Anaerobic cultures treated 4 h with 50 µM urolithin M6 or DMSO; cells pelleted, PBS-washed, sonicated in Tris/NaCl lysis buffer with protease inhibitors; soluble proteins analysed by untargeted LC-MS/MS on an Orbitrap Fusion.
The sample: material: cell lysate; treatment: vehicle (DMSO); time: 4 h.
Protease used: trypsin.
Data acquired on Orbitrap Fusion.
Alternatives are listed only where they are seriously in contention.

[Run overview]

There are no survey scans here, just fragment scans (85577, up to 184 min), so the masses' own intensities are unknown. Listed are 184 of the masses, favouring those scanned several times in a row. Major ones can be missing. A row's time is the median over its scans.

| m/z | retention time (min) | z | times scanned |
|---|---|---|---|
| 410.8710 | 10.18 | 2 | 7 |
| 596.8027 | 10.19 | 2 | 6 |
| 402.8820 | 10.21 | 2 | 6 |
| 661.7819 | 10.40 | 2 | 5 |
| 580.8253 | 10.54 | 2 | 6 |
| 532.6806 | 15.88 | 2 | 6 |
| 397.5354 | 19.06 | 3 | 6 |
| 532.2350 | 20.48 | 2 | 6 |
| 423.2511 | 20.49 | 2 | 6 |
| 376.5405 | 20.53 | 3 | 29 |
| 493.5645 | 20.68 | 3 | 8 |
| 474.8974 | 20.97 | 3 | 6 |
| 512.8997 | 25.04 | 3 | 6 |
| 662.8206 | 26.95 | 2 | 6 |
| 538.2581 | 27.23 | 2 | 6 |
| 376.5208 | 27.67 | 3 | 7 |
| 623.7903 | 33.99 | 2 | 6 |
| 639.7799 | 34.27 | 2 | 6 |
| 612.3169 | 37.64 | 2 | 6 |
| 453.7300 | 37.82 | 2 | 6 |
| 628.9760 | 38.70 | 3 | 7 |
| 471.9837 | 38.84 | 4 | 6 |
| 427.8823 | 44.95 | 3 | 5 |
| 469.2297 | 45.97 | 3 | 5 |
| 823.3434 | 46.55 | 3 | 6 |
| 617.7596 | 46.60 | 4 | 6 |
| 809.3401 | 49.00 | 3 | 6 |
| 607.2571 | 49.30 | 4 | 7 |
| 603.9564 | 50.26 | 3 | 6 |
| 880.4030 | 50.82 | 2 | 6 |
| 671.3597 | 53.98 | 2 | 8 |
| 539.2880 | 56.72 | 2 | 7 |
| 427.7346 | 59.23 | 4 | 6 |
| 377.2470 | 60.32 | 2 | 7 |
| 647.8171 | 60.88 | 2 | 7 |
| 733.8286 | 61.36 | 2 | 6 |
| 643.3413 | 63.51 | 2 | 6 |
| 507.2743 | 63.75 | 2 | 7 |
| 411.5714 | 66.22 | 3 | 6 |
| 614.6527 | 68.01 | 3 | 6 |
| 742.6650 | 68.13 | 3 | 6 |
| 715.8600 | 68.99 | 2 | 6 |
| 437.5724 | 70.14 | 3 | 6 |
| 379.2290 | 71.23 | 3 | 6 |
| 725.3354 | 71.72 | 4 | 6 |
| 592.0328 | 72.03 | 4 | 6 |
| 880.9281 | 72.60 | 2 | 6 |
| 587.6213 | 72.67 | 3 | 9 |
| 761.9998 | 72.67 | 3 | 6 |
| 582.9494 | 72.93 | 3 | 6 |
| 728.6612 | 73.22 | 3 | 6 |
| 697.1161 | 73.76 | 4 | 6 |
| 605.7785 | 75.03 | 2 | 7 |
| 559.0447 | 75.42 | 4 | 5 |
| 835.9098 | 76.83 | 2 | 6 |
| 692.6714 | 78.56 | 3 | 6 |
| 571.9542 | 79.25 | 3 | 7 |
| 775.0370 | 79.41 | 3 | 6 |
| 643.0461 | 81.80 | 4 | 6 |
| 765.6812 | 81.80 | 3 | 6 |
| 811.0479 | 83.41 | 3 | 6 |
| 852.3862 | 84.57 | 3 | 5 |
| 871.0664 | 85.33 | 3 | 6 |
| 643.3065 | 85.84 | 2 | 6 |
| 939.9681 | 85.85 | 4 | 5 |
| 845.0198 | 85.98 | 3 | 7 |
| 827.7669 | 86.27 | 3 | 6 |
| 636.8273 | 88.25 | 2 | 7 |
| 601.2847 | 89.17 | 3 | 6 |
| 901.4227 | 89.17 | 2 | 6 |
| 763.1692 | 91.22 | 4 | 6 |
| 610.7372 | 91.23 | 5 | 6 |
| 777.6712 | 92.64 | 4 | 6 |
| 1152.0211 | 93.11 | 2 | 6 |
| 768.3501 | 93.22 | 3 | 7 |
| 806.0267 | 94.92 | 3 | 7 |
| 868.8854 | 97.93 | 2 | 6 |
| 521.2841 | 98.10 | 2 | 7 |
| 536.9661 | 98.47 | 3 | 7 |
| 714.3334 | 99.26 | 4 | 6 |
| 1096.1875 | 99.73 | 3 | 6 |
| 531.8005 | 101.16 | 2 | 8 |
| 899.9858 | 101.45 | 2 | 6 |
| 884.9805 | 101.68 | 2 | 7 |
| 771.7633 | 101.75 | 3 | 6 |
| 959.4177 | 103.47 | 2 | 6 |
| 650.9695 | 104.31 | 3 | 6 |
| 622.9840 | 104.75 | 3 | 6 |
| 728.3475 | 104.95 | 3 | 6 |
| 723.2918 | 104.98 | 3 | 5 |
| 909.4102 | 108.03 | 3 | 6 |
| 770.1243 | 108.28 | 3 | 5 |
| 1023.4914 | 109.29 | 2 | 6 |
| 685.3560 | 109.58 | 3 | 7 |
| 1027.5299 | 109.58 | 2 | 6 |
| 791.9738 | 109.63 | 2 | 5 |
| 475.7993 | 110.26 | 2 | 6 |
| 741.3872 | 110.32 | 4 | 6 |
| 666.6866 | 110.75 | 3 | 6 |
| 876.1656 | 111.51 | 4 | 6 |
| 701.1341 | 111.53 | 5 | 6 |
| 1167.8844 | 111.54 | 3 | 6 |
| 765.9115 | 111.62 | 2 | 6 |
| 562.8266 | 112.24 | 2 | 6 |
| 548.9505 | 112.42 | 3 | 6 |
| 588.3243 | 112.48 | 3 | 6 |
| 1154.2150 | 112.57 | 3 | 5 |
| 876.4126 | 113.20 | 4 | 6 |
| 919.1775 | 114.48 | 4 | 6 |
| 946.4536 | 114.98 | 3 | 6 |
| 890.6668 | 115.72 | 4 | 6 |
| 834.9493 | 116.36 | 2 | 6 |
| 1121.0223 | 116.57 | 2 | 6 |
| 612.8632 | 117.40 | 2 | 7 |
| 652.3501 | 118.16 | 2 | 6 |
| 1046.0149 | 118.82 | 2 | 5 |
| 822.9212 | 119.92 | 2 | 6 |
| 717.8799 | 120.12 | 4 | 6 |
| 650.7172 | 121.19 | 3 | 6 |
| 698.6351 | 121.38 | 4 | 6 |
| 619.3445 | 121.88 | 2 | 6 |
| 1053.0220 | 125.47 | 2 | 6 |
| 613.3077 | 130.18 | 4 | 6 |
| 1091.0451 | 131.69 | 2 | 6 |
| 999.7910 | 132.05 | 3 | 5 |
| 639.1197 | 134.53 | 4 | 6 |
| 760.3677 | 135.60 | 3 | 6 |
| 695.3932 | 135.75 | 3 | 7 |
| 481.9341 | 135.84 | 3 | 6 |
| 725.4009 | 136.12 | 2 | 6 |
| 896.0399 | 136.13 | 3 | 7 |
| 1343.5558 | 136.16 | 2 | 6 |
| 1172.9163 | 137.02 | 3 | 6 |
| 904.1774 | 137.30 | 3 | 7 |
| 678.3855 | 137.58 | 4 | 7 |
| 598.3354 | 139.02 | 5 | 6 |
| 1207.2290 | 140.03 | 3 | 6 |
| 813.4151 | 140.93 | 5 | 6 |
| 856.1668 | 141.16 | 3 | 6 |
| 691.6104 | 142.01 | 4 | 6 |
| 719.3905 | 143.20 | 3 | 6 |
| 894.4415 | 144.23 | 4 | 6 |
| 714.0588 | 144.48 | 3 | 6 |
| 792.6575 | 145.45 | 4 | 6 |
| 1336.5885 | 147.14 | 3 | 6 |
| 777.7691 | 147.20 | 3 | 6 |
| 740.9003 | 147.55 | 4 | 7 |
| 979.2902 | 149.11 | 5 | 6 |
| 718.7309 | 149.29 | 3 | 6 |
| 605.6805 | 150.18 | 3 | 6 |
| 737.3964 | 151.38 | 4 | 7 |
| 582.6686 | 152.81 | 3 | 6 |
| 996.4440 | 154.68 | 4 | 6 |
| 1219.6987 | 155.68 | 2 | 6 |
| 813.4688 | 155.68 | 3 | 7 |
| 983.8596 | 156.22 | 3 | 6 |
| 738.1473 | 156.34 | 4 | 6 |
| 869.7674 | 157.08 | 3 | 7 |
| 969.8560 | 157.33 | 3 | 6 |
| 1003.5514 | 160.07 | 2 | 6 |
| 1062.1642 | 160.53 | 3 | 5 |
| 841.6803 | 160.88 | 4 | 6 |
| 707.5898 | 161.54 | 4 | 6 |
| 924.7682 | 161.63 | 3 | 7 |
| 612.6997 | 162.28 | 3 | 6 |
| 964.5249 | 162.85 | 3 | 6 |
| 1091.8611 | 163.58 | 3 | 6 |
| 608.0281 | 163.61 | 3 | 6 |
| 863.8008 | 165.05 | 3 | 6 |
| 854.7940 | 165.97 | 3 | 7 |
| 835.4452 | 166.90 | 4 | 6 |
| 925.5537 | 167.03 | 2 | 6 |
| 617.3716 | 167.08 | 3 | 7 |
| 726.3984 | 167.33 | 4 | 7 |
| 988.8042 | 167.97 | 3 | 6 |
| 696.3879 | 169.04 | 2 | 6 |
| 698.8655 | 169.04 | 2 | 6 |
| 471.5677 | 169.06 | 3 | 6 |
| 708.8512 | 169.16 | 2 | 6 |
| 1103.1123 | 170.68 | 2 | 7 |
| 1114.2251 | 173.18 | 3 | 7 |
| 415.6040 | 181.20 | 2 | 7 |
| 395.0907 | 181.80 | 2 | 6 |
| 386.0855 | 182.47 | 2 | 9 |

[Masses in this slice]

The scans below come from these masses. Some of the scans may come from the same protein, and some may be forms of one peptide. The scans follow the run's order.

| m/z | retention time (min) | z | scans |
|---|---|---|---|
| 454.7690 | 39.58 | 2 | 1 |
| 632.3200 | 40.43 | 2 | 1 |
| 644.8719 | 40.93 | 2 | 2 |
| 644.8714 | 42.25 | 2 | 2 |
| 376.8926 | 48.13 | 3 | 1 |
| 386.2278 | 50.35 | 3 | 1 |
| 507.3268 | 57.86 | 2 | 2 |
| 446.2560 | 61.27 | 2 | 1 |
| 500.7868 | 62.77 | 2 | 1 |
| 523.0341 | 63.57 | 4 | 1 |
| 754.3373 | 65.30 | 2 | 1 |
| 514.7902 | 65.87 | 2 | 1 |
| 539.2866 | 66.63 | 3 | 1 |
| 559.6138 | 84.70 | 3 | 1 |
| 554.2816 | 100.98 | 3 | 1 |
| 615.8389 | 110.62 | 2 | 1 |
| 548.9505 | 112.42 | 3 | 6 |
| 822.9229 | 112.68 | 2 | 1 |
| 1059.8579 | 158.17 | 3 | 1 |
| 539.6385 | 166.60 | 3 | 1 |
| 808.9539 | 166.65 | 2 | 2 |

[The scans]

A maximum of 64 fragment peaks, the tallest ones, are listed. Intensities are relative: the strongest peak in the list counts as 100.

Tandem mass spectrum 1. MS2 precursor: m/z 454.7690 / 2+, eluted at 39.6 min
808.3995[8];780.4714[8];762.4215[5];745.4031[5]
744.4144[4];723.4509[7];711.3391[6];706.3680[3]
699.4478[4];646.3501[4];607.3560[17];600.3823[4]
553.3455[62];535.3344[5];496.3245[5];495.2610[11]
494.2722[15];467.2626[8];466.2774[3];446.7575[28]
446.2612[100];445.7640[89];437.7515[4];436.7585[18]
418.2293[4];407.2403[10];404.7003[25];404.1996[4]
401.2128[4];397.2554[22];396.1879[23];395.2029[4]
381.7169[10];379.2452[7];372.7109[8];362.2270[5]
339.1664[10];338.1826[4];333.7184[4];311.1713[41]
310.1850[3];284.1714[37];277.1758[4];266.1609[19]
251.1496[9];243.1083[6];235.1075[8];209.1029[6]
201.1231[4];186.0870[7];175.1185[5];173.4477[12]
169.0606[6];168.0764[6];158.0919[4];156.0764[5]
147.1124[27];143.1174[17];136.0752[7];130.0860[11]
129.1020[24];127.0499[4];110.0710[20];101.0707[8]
Rank 1: QGGIGVIHK
Match confidence: near certain
Lower-ranked matches: none
Peak assignments:
y1: 147.11
y2: 284.17
y3: 397.26
y4: 496.32
y5: 553.35
y5^2: 277.18
y6^2: 333.72
y7: 723.45
y7^2: 362.23
y8: 780.47
b2: 186.09
b3: 243.11
b8: 762.42
b8^2: 381.72
y1-H2O: 129.10
y1-NH3: 130.09
y2-H2O: 266.16
y3-H2O: 379.25
b2-H2O: 168.08
b2-NH3: 169.06
b4-H2O: 338.18
b4-NH3: 339.17
b5-H2O: 395.20
b5-NH3: 396.19
b6-H2O: 494.27
b6-NH3: 495.26
b7-H2O: 607.36
b8-H2O: 744.41
b8-NH3: 745.40
b8-H2O^2: 372.71
a1: 101.07
a2: 158.09
precursor-H2O^2: 445.76
internal IH: 251.15
internal GVIH: 407.24
immonium H: 110.07
precursor-H2O^2 13C: 446.26

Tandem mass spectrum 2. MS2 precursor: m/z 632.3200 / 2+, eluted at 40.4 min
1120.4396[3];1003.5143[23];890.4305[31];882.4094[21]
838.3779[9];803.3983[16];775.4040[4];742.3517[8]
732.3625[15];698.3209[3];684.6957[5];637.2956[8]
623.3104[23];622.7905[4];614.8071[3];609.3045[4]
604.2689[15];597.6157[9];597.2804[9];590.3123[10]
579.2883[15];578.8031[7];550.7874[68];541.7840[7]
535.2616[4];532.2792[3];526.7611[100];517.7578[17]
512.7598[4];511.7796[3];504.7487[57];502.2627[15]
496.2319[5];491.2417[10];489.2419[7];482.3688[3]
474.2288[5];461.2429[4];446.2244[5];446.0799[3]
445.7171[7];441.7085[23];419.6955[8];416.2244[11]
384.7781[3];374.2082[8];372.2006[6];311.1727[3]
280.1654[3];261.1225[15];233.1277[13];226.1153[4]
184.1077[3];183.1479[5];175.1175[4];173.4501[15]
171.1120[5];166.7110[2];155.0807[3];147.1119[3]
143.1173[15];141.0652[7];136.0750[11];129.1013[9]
Rank 1: YPLSAKDEQGR
Match confidence: near certain
Lower-ranked matches: none
Peak assignments:
y1: 175.12
y4: 489.24
y5: 604.27
y6: 732.36
y7: 803.40
y8: 890.43
y8^2: 445.72
y9: 1003.51
y9^2: 502.26
y10^2: 550.79
b2: 261.12
b3: 374.21
b4: 461.24
b5: 532.28
b7: 775.40
y10-H2O^2: 541.78
a2: 233.13
precursor-H2O^2: 623.31
immonium Y: 136.08

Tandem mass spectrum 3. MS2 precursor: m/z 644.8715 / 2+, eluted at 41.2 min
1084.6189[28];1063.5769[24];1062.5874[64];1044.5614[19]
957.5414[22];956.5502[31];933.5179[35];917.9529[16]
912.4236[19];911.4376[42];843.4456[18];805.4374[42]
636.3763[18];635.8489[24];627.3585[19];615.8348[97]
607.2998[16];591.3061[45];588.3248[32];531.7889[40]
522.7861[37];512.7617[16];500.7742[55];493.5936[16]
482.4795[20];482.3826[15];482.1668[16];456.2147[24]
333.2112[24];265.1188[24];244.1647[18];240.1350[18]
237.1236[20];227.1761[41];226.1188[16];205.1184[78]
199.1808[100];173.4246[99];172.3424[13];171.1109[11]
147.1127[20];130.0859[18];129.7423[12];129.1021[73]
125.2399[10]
Rank 1: LIEKTEELK(+58.01)K
Match confidence: likely
Lower-ranked matches: none
Peak assignments:
y1: 147.11
y2: 333.21
y6: 805.44
y7: 933.52
y8: 1062.59
y8^2: 531.79
y9^2: 588.32
b2: 227.18
b7: 843.45
y1-H2O: 129.10
y1-NH3: 130.09
y8-H2O: 1044.56
y8-H2O^2: 522.79
a2: 199.18

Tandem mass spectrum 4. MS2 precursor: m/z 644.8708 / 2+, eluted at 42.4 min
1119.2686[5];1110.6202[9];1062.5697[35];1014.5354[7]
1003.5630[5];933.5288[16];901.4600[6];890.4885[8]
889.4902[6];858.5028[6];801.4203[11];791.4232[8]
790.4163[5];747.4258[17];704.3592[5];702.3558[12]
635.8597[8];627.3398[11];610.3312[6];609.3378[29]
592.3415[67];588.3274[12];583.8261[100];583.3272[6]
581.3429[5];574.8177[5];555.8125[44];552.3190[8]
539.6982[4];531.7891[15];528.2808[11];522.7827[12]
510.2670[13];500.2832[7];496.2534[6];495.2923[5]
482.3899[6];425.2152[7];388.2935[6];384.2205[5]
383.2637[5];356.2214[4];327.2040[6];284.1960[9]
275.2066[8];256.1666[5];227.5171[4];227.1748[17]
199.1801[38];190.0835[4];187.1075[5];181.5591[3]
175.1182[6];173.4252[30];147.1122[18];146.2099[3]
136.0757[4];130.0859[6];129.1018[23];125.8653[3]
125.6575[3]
Rank 1: LIEK(+58.01)TEELKK
Match confidence: likely
Lower-ranked matches: none
Peak assignments:
y1: 147.11
y2: 275.21
y3: 388.29
y6: 747.43
y7: 933.53
y8: 1062.57
y8^2: 531.79
y9^2: 588.33
b2: 227.17
b3: 356.22
b7: 901.46
b8: 1014.54
y1-H2O: 129.10
y1-NH3: 130.09
y8-H2O^2: 522.78
a2: 199.18
precursor-H2O^2: 635.86

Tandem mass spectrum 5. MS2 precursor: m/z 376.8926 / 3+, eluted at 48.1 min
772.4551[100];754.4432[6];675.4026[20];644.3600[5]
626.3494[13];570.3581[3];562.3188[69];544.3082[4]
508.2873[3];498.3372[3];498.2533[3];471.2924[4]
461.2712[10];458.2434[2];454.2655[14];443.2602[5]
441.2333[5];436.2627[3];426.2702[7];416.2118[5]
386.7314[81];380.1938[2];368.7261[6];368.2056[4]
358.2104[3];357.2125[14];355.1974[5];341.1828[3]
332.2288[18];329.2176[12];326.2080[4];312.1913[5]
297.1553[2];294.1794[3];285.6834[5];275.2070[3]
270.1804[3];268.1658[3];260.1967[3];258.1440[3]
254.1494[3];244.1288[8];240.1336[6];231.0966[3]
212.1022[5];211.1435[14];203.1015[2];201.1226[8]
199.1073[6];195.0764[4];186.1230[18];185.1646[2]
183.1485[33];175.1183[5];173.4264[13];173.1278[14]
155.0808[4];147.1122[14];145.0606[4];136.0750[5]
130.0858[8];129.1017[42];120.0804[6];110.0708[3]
Rank 1: ISGVPITEGKK
Match confidence: near certain
Lower-ranked matches: none
Peak assignments:
y1: 147.11
y2: 275.21
y3: 332.23
y4: 461.27
y5: 562.32
y6: 675.40
y7: 772.46
y7^2: 386.73
y8^2: 436.26
y10^2: 508.29
b2: 201.12
b3: 258.14
b4: 357.21
b5: 454.27
y1-H2O: 129.10
y1-NH3: 130.09
y4-H2O: 443.26
y5-H2O: 544.31
y7-H2O: 754.44
b3-H2O: 240.13
a2: 173.13
a4: 329.22
a5: 426.27
internal SG: 145.06
internal PI-CO: 183.15
internal GK: 186.12
internal TE-CO: 203.10
internal PI: 211.14
internal TE: 231.10
internal SGV: 244.13
internal GVP: 254.15
internal PIT-H2O: 294.18
internal PIT: 312.19
internal SGVP: 341.18
internal TEGK: 416.21
internal PITE: 441.23
internal PITEG: 498.25
internal PITEGK: 626.35

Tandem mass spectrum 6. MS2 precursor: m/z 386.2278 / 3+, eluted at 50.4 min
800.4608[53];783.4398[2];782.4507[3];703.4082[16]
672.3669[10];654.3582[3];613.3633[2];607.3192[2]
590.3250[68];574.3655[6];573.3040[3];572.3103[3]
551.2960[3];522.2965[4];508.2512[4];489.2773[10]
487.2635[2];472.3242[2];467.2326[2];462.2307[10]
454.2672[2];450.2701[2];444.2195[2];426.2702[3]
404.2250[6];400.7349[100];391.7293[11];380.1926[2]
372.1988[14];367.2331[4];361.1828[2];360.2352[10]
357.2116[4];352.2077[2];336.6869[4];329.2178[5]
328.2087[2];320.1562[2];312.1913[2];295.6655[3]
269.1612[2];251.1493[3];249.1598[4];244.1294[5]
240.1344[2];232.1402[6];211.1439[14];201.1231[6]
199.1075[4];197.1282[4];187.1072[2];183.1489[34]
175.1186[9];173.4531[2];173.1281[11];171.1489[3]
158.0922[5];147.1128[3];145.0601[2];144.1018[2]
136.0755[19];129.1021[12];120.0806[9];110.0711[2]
Rank 1: ISGVPITEGRK
Match confidence: near certain
Lower-ranked matches: none
Peak assignments:
y1: 147.11
y3: 360.24
y4: 489.28
y5: 590.33
y5^2: 295.67
y6: 703.41
y6^2: 352.21
y7: 800.46
y7^2: 400.73
y8^2: 450.27
y10^2: 522.30
b2: 201.12
b4: 357.21
b5: 454.27
y1-H2O: 129.10
y5-H2O: 572.31
y5-NH3: 573.30
y7-H2O: 782.45
y7-NH3: 783.44
y7-H2O^2: 391.73
b3-H2O: 240.13
a2: 173.13
a4: 329.22
a5: 426.27
internal SG: 145.06
internal PI-CO: 183.15
internal VP: 197.13
internal PI: 211.14
internal SGV: 244.13
internal PIT: 312.19
internal GVPI: 367.23
internal TEGR: 444.22
internal PITEGR: 654.36

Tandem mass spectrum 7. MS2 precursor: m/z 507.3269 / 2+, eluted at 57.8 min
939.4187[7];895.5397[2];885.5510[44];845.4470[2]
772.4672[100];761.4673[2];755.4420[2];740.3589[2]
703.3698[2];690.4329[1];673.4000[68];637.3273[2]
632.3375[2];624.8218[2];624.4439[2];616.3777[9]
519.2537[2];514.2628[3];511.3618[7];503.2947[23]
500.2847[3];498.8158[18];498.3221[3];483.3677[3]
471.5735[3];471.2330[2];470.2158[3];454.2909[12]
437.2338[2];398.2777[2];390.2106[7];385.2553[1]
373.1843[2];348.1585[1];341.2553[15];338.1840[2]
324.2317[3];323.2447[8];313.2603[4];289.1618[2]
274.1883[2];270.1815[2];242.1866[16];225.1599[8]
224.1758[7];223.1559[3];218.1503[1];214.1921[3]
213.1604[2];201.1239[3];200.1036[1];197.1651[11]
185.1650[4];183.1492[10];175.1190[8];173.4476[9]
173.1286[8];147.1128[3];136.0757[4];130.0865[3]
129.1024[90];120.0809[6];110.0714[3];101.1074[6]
Rank 1: KLVGIITNR
Match confidence: near certain
Lower-ranked matches: none
Peak assignments:
y1: 175.12
y2: 289.16
y3: 390.21
y4: 503.29
y5: 616.38
y6: 673.40
y7: 772.47
y8: 885.55
b2: 242.19
b3: 341.26
b4: 398.28
b5: 511.36
b6: 624.44
y3-NH3: 373.18
y7-NH3: 755.44
b2-H2O: 224.18
b2-NH3: 225.16
b3-H2O: 323.24
b3-NH3: 324.23
a1: 101.11
a2: 214.19
a3: 313.26
a5: 483.37
precursor-H2O^2: 498.32
precursor-NH3^2: 498.82
internal LV-CO: 185.17
internal LV: 213.16
internal LVG: 270.18

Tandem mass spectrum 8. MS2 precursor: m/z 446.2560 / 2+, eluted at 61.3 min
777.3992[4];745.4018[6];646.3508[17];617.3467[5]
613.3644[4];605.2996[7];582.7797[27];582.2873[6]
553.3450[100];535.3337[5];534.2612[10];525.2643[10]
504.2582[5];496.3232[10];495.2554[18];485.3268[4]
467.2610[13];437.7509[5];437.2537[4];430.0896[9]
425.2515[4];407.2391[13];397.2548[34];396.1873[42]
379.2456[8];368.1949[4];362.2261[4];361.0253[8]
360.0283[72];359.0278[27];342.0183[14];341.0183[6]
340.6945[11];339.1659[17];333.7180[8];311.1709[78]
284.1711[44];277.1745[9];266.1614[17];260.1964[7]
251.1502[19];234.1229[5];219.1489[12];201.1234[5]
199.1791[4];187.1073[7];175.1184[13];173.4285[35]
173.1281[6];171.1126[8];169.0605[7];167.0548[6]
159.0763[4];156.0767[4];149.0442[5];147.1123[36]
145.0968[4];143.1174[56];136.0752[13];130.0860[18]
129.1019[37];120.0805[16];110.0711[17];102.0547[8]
Relative to scan 1, this peptide measures about 17.03 Da lighter. The peaks in common include that scan's y1, y2, y3, y4, y5, y5^2, y6^2 and y7^2. Moved by the same mass: that scan's b2 to 169.06, b8 to 745.40.
Rank 1: (-17.03)-QGGIGVIHK
Match confidence: near certain
Lower-ranked matches: none
Peak assignments:
y1: 147.11
y2: 284.17
y3: 397.25
y4: 496.32
y5: 553.35
y5^2: 277.17
y6^2: 333.72
y7^2: 362.23
b2: 169.06
b4: 339.17
b5: 396.19
b6: 495.26
b8: 745.40
y1-H2O: 129.10
y1-NH3: 130.09
y2-H2O: 266.16
y3-H2O: 379.25
a4: 311.17
a5: 368.19
a6: 467.26
precursor-H2O^2: 437.25
internal GVIH: 407.24
immonium H: 110.07

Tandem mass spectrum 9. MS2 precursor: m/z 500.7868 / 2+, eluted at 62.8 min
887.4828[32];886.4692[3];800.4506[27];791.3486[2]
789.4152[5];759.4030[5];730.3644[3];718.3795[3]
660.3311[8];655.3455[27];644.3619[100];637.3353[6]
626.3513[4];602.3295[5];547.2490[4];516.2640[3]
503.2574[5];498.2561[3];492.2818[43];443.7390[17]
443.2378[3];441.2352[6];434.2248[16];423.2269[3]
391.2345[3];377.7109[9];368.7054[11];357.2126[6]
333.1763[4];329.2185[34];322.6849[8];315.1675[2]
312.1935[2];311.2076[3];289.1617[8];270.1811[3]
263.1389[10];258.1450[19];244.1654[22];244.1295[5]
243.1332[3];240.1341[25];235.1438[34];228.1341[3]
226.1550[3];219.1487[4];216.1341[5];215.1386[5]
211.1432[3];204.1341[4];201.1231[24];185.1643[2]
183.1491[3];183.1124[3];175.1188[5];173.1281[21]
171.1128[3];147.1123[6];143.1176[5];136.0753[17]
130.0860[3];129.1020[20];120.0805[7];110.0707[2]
Against scan 5, this peptide measures about 128.10 Da lighter. Shared peaks include scan 5's b2, b3, b4 and y1. Shifted by that mass, divided by the ion's charge: scan 5's y3 to 204.13 (y2 here), y4 to 333.18 (y3 here), y5 to 434.22 (y4 here), y7 to 644.36 (y6 here), y7^2 to 322.68 (y6^2 here).
Rank 1: ISGVPITEGK
Match confidence: near certain
Lower-ranked matches: none
Peak assignments:
y1: 147.11
y2: 204.13
y3: 333.18
y4: 434.22
y6: 644.36
y6^2: 322.68
y8: 800.45
y9: 887.48
b2: 201.12
b3: 258.15
b4: 357.21
y1-H2O: 129.10
y1-NH3: 130.09
y3-H2O: 315.17
y6-H2O: 626.35
b2-H2O: 183.11
b3-H2O: 240.13
a2: 173.13
a4: 329.22
internal PI-CO: 183.15
internal PI: 211.14
internal IT: 215.14
internal SGV: 244.13
internal PIT: 312.19
internal PITE: 441.24
internal PITEG: 498.26

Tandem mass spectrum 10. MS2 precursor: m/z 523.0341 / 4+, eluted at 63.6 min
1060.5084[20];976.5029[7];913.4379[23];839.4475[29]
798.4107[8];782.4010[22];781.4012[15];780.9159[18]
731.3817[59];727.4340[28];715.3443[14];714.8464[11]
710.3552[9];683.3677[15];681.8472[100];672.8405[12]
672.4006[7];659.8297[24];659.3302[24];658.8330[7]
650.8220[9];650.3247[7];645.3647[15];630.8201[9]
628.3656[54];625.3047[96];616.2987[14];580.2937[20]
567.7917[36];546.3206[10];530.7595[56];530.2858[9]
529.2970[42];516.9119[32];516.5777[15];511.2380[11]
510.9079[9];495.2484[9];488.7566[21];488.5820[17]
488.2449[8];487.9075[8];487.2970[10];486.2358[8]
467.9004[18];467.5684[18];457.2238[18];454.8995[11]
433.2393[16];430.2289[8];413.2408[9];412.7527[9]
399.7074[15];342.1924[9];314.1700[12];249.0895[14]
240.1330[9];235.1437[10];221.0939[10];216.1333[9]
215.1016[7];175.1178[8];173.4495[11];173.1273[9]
Rank 1: SKVDVVVLDSAHGHSANVVR
Match confidence: near certain
Lower-ranked matches: none
Peak assignments:
y1: 175.12
y4: 487.30
y6: 645.36
y8: 839.45
y9: 976.50
y9^2: 488.76
y11^2: 567.79
y12^2: 625.30
y13^2: 681.85
y13^3: 454.90
y14^2: 731.38
y15^2: 780.92
b2: 216.13
b4: 430.23
b5: 529.30
b6: 628.37
b7: 727.43
y12-H2O^2: 616.30
y13-H2O^2: 672.84
internal VD: 215.10
internal VDV: 314.17
internal VDVV: 413.24

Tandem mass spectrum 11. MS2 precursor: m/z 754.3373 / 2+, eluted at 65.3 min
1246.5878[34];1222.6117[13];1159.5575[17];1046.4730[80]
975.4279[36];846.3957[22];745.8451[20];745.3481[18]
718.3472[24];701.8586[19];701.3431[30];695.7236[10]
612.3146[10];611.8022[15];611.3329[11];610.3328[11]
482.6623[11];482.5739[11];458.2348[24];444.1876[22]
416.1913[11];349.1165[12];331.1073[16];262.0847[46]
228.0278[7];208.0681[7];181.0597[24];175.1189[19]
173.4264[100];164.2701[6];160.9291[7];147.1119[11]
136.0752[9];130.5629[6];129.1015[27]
Rank 1: NM(+15.99)SIAEQAEEVDR
Match confidence: near certain
Lower-ranked matches: none
Peak assignments:
y1: 175.12
y7: 846.40
y8: 975.43
y9: 1046.47
y10: 1159.56
y11: 1246.59
b2: 262.08
b3: 349.12
b3-H2O: 331.11
b4-H2O: 444.19

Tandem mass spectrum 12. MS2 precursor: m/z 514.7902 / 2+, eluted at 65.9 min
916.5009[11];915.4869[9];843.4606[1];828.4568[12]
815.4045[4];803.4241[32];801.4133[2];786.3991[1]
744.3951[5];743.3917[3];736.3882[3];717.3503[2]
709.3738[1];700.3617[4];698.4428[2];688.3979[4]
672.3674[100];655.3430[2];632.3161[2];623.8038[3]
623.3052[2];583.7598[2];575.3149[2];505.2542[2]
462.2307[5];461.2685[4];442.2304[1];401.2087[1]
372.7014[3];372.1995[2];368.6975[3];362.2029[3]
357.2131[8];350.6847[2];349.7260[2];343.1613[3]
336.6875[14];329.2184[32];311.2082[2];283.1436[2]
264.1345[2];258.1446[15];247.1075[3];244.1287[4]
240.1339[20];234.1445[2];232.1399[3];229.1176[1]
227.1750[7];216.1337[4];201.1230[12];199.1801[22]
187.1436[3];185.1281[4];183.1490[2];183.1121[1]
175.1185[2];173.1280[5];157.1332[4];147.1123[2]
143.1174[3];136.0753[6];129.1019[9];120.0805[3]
Relative to scan 6, this peptide measures about 128.10 Da lighter. The peaks in common include scan 6's b2 and b4. Moved by the same mass, divided by the ion's charge: scan 6's y3 to 232.14 (y2 here), y5 to 462.23 (y4 here), y6 to 575.31 (y5 here), y7 to 672.37 (y6 here), y7^2 to 336.69 (y6^2 here).
Rank 1: ISGVPITEGR
Match confidence: near certain
Lower-ranked matches: none
Peak assignments:
y1: 175.12
y2: 232.14
y4: 462.23
y5: 575.31
y6: 672.37
y6^2: 336.69
y8: 828.46
y9: 915.49
b2: 201.12
b3: 258.14
b4: 357.21
y6-NH3: 655.34
b2-H2O: 183.11
b3-H2O: 240.13
a2: 173.13
a4: 329.22
internal SGV: 244.13
Likely co-fragmented peptide: IIDNLVQSK/2 at m/z 515.30, with y1 147.11, b2 227.18, y2 234.14, y3 362.20, y4 461.27, y6 688.40, y7 803.42

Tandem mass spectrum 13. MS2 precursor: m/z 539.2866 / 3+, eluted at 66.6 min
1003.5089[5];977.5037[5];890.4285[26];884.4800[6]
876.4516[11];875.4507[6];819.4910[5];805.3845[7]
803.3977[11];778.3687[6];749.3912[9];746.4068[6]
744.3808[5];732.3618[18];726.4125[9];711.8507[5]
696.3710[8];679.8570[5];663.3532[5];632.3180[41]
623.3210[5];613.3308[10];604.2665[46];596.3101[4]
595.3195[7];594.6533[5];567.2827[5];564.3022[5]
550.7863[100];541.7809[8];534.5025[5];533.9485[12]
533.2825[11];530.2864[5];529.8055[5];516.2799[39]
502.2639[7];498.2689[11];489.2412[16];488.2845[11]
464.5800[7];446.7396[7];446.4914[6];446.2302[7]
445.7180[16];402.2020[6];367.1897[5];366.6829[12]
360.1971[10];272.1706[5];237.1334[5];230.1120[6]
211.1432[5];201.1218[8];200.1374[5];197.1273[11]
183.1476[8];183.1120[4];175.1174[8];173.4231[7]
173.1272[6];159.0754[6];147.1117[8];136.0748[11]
Relative to scan 2, the neutral mass is about 352.21 Da heavier. The peaks in common include that scan's y5, y6, y7, y8, y8^2, y9, y9^2 and y10^2. Shifted by that mass: that scan's b2 to 613.33 (b5 here), b3 to 726.41 (b6 here), b5 to 884.48 (b8 here).
Rank 1: (-17.03)-QIKYPLSAKDEQGR
Match confidence: near certain
Lower-ranked matches: none
Peak assignments:
y1: 175.12
y3: 360.20
y4: 489.24
y5: 604.27
y6: 732.36
y6^2: 366.68
y7: 803.40
y7^2: 402.20
y8: 890.43
y8^2: 445.72
y9: 1003.51
y9^2: 502.26
y10^2: 550.79
y11^2: 632.32
y12^2: 696.37
y12^3: 464.58
b4: 516.28
b5: 613.33
b6: 726.41
b8: 884.48
b10^2: 564.30
y10-H2O^2: 541.78
b4-H2O: 498.27
b5-H2O: 595.32
b5-NH3: 596.31
a2: 197.13
a4: 488.28
precursor-H2O^3: 533.28
internal SA: 159.08
internal LS-CO: 173.13
internal LS-H2O: 183.11
internal PL-CO: 183.15
internal AK: 200.14
internal LS: 201.12
internal PL: 211.14
immonium Y: 136.07

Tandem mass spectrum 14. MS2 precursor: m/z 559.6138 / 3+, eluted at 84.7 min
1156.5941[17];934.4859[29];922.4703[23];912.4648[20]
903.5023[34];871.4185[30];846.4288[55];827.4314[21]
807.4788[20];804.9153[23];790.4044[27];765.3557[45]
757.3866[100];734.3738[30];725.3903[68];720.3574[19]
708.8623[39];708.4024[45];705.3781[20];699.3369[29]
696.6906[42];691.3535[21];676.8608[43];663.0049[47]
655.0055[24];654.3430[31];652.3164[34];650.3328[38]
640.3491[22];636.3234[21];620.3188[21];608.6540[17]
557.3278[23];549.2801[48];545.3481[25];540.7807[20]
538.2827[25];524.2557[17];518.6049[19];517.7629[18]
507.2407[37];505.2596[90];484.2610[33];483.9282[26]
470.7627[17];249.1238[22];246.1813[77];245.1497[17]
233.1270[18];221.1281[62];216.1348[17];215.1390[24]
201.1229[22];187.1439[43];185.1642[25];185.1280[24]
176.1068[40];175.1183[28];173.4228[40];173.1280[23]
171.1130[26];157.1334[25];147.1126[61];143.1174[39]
Rank 1: YPLM(+15.99)SEIKEM(+15.99)YLK
Match confidence: near certain
Lower-ranked matches: none
Peak assignments:
y1: 147.11
y5: 699.34
y6: 827.43
y7^2: 470.76
y9: 1156.59
y10^2: 652.32
y11^2: 708.86
y12^2: 757.39
y12^3: 505.26
y10-CH4SO^2: 620.32
y11-CH4SO^2: 676.86
y12-CH4SO^2: 725.39
a2: 233.13
precursor-CH4SO^3: 538.28

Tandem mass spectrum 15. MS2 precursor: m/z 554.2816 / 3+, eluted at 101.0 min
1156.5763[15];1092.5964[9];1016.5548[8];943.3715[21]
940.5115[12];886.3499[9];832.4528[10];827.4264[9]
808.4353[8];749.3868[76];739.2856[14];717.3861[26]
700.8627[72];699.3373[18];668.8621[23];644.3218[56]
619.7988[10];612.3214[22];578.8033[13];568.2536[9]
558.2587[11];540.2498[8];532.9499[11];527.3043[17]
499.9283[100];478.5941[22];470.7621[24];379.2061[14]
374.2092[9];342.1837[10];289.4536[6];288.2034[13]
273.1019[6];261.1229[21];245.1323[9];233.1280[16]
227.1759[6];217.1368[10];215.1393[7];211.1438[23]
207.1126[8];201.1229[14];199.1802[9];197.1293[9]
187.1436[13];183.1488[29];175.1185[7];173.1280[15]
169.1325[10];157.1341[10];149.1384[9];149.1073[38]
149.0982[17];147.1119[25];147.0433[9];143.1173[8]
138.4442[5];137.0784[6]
Compared with scan 14, the neutral mass is about 16.00 Da lighter. Shared peaks include scan 14's y1, y5, y6, y7^2 and y9. Shifted by that mass, divided by the ion's charge: scan 14's y10^2 to 644.32, y11^2 to 700.86, y12^2 to 749.39, y12^3 to 499.93.
Rank 1: YPLMSEIKEM(+15.99)YLK
Match confidence: near certain
Lower-ranked matches: none
Peak assignments:
y1: 147.11
y5: 699.34
y6: 827.43
y7: 940.51
y7^2: 470.76
y9: 1156.58
y9^2: 578.80
y10^2: 644.32
y11^2: 700.86
y12^2: 749.39
y12^3: 499.93
b2: 261.12
b3: 374.21
b10^2: 619.80
y9-CH4SO: 1092.60
y10-CH4SO^2: 612.32
y11-CH4SO^2: 668.86
y12-CH4SO^2: 717.39
a2: 233.13
precursor-CH4SO^3: 532.95
internal PLM: 342.18
internal PLMSE: 558.26

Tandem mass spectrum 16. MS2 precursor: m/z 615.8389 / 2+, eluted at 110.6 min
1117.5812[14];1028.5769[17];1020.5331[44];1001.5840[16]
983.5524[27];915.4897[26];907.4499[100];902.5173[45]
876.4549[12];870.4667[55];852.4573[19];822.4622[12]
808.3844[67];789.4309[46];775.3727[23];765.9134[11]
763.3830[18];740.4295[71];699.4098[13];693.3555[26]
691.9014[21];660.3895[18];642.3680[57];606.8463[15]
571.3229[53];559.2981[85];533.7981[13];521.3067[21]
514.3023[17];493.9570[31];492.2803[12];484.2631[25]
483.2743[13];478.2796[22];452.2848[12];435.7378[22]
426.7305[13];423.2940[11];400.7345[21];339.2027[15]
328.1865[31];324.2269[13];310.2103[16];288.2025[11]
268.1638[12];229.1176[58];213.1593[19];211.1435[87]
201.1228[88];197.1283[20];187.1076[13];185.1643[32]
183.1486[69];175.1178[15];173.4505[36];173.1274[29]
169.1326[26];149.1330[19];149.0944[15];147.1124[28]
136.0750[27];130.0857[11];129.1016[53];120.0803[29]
Rank 1: LPIVDGDFNLK
Match confidence: near certain
Lower-ranked matches: none
Peak assignments:
y1: 147.11
y4: 521.31
y6: 693.36
y7: 808.38
y8: 907.45
y9: 1020.53
y10: 1117.58
y10^2: 559.30
b2: 211.14
b3: 324.23
b4: 423.29
y1-H2O: 129.10
y1-NH3: 130.09
a2: 183.15
internal PIV: 310.21
immonium F: 120.08
Likely co-fragmented peptide: DIVIETAELVK/2 at m/z 615.35, with b2 229.12, b3 328.19, y6 660.39, y7 789.43, y8 902.52, y9 1001.58

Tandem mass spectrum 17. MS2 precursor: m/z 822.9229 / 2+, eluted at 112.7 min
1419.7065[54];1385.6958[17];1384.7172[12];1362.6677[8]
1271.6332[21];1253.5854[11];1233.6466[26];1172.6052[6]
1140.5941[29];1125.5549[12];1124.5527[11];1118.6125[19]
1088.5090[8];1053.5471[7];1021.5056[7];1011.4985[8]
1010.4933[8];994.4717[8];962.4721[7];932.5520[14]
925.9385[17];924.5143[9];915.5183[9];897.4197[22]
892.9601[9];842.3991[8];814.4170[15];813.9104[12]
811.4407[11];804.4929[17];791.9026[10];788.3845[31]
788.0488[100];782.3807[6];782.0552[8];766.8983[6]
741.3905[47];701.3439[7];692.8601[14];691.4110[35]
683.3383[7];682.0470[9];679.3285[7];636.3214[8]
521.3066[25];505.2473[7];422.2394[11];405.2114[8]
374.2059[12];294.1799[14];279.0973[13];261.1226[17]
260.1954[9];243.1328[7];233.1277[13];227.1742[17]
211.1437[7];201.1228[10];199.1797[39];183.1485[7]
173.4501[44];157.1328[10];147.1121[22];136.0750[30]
Against scan 15, this peptide measures about 15.99 Da lighter. Shared peaks include scan 15's b2, b3 and y1. Shifted by that mass, divided by the ion's charge: that scan's y5 to 683.34, y6 to 811.44, y7 to 924.51, y9 to 1140.59, y10^2 to 636.32.
Rank 1: YPLMSEIKEMYLK
Match confidence: near certain
Lower-ranked matches: none
Peak assignments:
y1: 147.11
y2: 260.20
y5: 683.34
y6: 811.44
y7: 924.51
y8: 1053.55
y9: 1140.59
y10: 1271.63
y10^2: 636.32
y11: 1384.72
y11^2: 692.86
y12^2: 741.39
b2: 261.12
b3: 374.21
b4: 505.25
a2: 233.13
precursor-H2O^2: 813.91
precursor-NH3^2: 814.42
immonium Y: 136.08

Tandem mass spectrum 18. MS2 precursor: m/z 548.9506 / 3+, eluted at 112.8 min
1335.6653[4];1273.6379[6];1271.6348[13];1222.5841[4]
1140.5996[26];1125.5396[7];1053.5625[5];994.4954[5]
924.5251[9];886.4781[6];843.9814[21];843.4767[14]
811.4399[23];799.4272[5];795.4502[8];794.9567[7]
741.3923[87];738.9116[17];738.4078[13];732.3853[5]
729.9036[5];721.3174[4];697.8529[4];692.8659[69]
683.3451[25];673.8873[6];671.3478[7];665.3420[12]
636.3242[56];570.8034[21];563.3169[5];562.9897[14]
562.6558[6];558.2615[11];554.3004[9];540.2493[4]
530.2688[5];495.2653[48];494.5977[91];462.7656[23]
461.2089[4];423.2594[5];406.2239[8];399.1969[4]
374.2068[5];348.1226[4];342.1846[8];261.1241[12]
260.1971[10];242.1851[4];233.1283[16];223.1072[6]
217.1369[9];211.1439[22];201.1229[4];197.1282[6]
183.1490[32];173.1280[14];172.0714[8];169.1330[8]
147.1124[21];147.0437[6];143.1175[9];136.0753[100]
The same neutral mass as scan 17, in a different charge state and at about the same time. Shared peaks include that scan's y6, y7, y8, y9, y10, y10^2, y11^2 and y12^2.
Rank 1: YPLMSEIKEMYLK
Match confidence: near certain
Lower-ranked matches: none
Peak assignments:
y1: 147.11
y2: 260.20
y3: 423.26
y4: 554.30
y5: 683.35
y6: 811.44
y6^2: 406.22
y7: 924.53
y7^2: 462.77
y8: 1053.56
y9: 1140.60
y9^2: 570.80
y10: 1271.63
y10^2: 636.32
y11^2: 692.87
y12^2: 741.39
y12^3: 494.60
b2: 261.12
b3: 374.21
b6: 721.32
b10: 1222.58
y2-H2O: 242.19
y12-H2O^2: 732.39
a2: 233.13
internal PL-CO: 183.15
internal PL: 211.14
internal PLM: 342.18
internal MSE: 348.12
internal LMSE: 461.21
internal PLMSE: 558.26
internal PLMSEI: 671.35
immonium Y: 136.08

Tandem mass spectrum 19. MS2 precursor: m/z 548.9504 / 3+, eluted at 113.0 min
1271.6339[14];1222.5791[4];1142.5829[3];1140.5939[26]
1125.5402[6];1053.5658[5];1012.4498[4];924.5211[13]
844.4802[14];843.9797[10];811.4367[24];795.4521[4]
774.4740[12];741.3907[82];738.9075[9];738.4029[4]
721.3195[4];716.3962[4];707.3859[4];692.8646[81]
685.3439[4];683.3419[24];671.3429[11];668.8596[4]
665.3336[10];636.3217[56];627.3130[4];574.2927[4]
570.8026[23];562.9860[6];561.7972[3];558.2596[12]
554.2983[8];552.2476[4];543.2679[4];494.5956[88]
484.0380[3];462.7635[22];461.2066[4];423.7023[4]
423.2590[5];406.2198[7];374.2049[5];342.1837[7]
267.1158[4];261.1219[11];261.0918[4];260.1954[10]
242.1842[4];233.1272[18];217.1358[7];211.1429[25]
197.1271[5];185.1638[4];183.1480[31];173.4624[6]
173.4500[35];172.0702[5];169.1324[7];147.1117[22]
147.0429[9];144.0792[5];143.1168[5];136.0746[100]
The same precursor as scan 18 and at about the same time. Recurring here: scan 18's y8, y9, y9^2, y10, y10^2, y11^2, y12^2 and y12^3.
Rank 1: YPLMSEIKEMYLK
Match confidence: near certain
Lower-ranked matches: none
Peak assignments:
y1: 147.11
y2: 260.20
y3: 423.26
y4: 554.30
y5: 683.34
y6: 811.44
y6^2: 406.22
y7: 924.52
y7^2: 462.76
y8: 1053.57
y9: 1140.59
y9^2: 570.80
y10: 1271.63
y10^2: 636.32
y11^2: 692.86
y12^2: 741.39
y12^3: 494.60
b2: 261.12
b3: 374.20
b6: 721.32
b10: 1222.58
y2-H2O: 242.18
y5-H2O: 665.33
y9-H2O^2: 561.80
y10-H2O^2: 627.31
a2: 233.13
precursor-NH3^3: 543.27
internal PL-CO: 183.15
internal PL: 211.14
internal EM: 261.09
internal PLM: 342.18
internal LMSE: 461.21
internal KEMY: 552.25
internal PLMSE: 558.26
internal PLMSEI: 671.34
immonium Y: 136.07

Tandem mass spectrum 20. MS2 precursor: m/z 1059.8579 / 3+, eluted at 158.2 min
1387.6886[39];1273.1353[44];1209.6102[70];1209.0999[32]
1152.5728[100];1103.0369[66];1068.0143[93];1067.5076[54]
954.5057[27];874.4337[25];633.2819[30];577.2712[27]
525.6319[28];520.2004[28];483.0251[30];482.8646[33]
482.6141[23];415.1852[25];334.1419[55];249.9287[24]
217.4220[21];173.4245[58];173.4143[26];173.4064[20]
Rank 1: DAFADLQIVAGNVATAEATKDLIEAGADC[+58.0055]VK
Match confidence: toss-up
Lower-ranked matches: none
Peak assignments:
y21^2: 1067.51
y22^2: 1103.04
y23^2: 1152.57
y24^2: 1209.10
y25^2: 1273.14
b3: 334.14
b5: 520.20
b6: 633.28
b8: 874.43
y21^2 13C: 1068.01
y24^2 13C: 1209.61

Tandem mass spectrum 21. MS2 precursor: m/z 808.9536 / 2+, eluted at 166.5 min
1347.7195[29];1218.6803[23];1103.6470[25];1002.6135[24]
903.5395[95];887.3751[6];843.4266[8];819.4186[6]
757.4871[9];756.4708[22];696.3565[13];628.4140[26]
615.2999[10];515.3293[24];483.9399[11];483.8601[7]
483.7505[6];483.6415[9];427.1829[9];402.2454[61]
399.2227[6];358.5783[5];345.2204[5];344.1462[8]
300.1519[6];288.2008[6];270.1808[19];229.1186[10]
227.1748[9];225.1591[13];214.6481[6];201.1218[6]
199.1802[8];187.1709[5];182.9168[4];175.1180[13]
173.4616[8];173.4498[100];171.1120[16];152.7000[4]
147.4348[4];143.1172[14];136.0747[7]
Rank 1: GLVEDTVFQLLGGLR
Match confidence: near certain
Lower-ranked matches: none
Peak assignments:
y1: 175.12
y2: 288.20
y3: 345.22
y4: 402.25
y5: 515.33
y6: 628.41
y7: 756.47
y8: 903.54
y9: 1002.61
y10: 1103.65
y11: 1218.68
y12: 1347.72
b2: 171.11
b3: 270.18
b4: 399.22
b6: 615.30
b7-H2O: 696.36
b8-H2O: 843.43
a2: 143.12
internal LL-CO: 199.18
internal TV: 201.12
internal LL: 227.17
internal VE: 229.12
internal VED: 344.15

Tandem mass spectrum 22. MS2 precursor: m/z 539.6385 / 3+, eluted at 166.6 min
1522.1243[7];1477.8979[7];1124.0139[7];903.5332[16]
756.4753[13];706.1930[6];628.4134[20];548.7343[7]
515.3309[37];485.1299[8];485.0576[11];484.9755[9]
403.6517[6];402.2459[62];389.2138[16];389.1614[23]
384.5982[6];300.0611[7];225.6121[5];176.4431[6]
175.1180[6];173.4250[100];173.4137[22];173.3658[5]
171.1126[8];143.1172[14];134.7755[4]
The same neutral mass as scan 21, at another charge and at about the same time. Shared peaks include scan 21's b2, y1, y4, y5, y6, y7 and y8.
Rank 1: GLVEDTVFQLLGGLR
Match confidence: near certain
Lower-ranked matches: none
Peak assignments:
y1: 175.12
y4: 402.25
y5: 515.33
y6: 628.41
y7: 756.48
y8: 903.53
b2: 171.11
a2: 143.12

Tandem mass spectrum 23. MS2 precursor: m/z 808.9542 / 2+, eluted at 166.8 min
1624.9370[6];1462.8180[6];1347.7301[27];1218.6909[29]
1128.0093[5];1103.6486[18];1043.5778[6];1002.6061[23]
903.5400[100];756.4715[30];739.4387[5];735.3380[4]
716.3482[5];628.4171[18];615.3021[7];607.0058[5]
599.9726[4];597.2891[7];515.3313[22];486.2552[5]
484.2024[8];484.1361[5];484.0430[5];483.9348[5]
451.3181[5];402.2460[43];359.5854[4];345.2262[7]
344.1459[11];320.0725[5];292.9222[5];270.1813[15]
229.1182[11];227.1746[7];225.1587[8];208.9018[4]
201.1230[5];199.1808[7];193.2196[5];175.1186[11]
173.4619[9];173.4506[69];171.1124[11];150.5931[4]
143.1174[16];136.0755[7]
The same neutral mass as scan 22, at another charge and at about the same time. Shared peaks include scan 22's b2, y1, y4, y5, y6, y7 and y8.
Rank 1: GLVEDTVFQLLGGLR
Match confidence: near certain
Lower-ranked matches: none
Peak assignments:
y1: 175.12
y3: 345.23
y4: 402.25
y5: 515.33
y6: 628.42
y7: 756.47
y8: 903.54
y9: 1002.61
y10: 1103.65
y11: 1218.69
y12: 1347.73
b2: 171.11
b3: 270.18
b6: 615.30
y7-NH3: 739.44
b6-H2O: 597.29
a2: 143.12
internal LL-CO: 199.18
internal TV: 201.12
internal LL: 227.17
internal VE: 229.12
internal VED: 344.15

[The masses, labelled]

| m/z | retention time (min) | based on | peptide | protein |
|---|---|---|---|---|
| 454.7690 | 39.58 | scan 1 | QGGIGVIHK | guaB |
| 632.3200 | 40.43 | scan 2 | YPLSAKDEQGR | guaB |
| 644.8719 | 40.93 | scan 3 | LIEKTEELK(+58.01)K (uncertain) | adhE, if the peptide is right |
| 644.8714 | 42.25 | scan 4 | LIEK(+58.01)TEELKK (uncertain) | adhE, if the peptide is right |
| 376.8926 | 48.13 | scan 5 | ISGVPITEGKK | a variant or close relative of guaB |
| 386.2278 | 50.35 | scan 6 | ISGVPITEGRK | guaB |
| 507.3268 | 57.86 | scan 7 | KLVGIITNR | guaB |
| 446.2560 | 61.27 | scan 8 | (-17.03)-QGGIGVIHK | guaB |
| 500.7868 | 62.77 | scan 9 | ISGVPITEGK | a variant or close relative of guaB |
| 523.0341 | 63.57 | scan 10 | SKVDVVVLDSAHGHSANVVR | guaB |
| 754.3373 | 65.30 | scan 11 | NM(+15.99)SIAEQAEEVDR | guaB |
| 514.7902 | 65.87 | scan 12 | ISGVPITEGR | guaB |
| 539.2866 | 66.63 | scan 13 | (-17.03)-QIKYPLSAKDEQGR | guaB |
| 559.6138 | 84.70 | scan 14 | YPLM(+15.99)SEIKEM(+15.99)YLK | adhE |
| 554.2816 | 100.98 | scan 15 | YPLMSEIKEM(+15.99)YLK | adhE |
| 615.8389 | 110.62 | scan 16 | LPIVDGDFNLK | guaB |
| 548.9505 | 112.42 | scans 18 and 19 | YPLMSEIKEMYLK | adhE |
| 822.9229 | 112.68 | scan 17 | YPLMSEIKEMYLK | adhE |
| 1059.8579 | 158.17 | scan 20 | DAFADLQIVAGNVATAEATKDLIEAGADC[+58.0055]VK (uncertain) | a variant or close relative of guaB, if the peptide is right |
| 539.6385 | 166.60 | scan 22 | GLVEDTVFQLLGGLR | a variant or close relative of guaB |
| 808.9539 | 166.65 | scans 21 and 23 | GLVEDTVFQLLGGLR | a variant or close relative of guaB |

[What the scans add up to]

- Scans 1, 2, 5, 6, 7, 8, 9, 10, 11, 12, 13, 16, 21, 22 and 23: 12 peptides of Inosine-5'-monophosphate dehydrogenase (guaB, A0ABV1DFS7, Enterocloster hominis) or of its close relatives. Scan 20 may belong here too.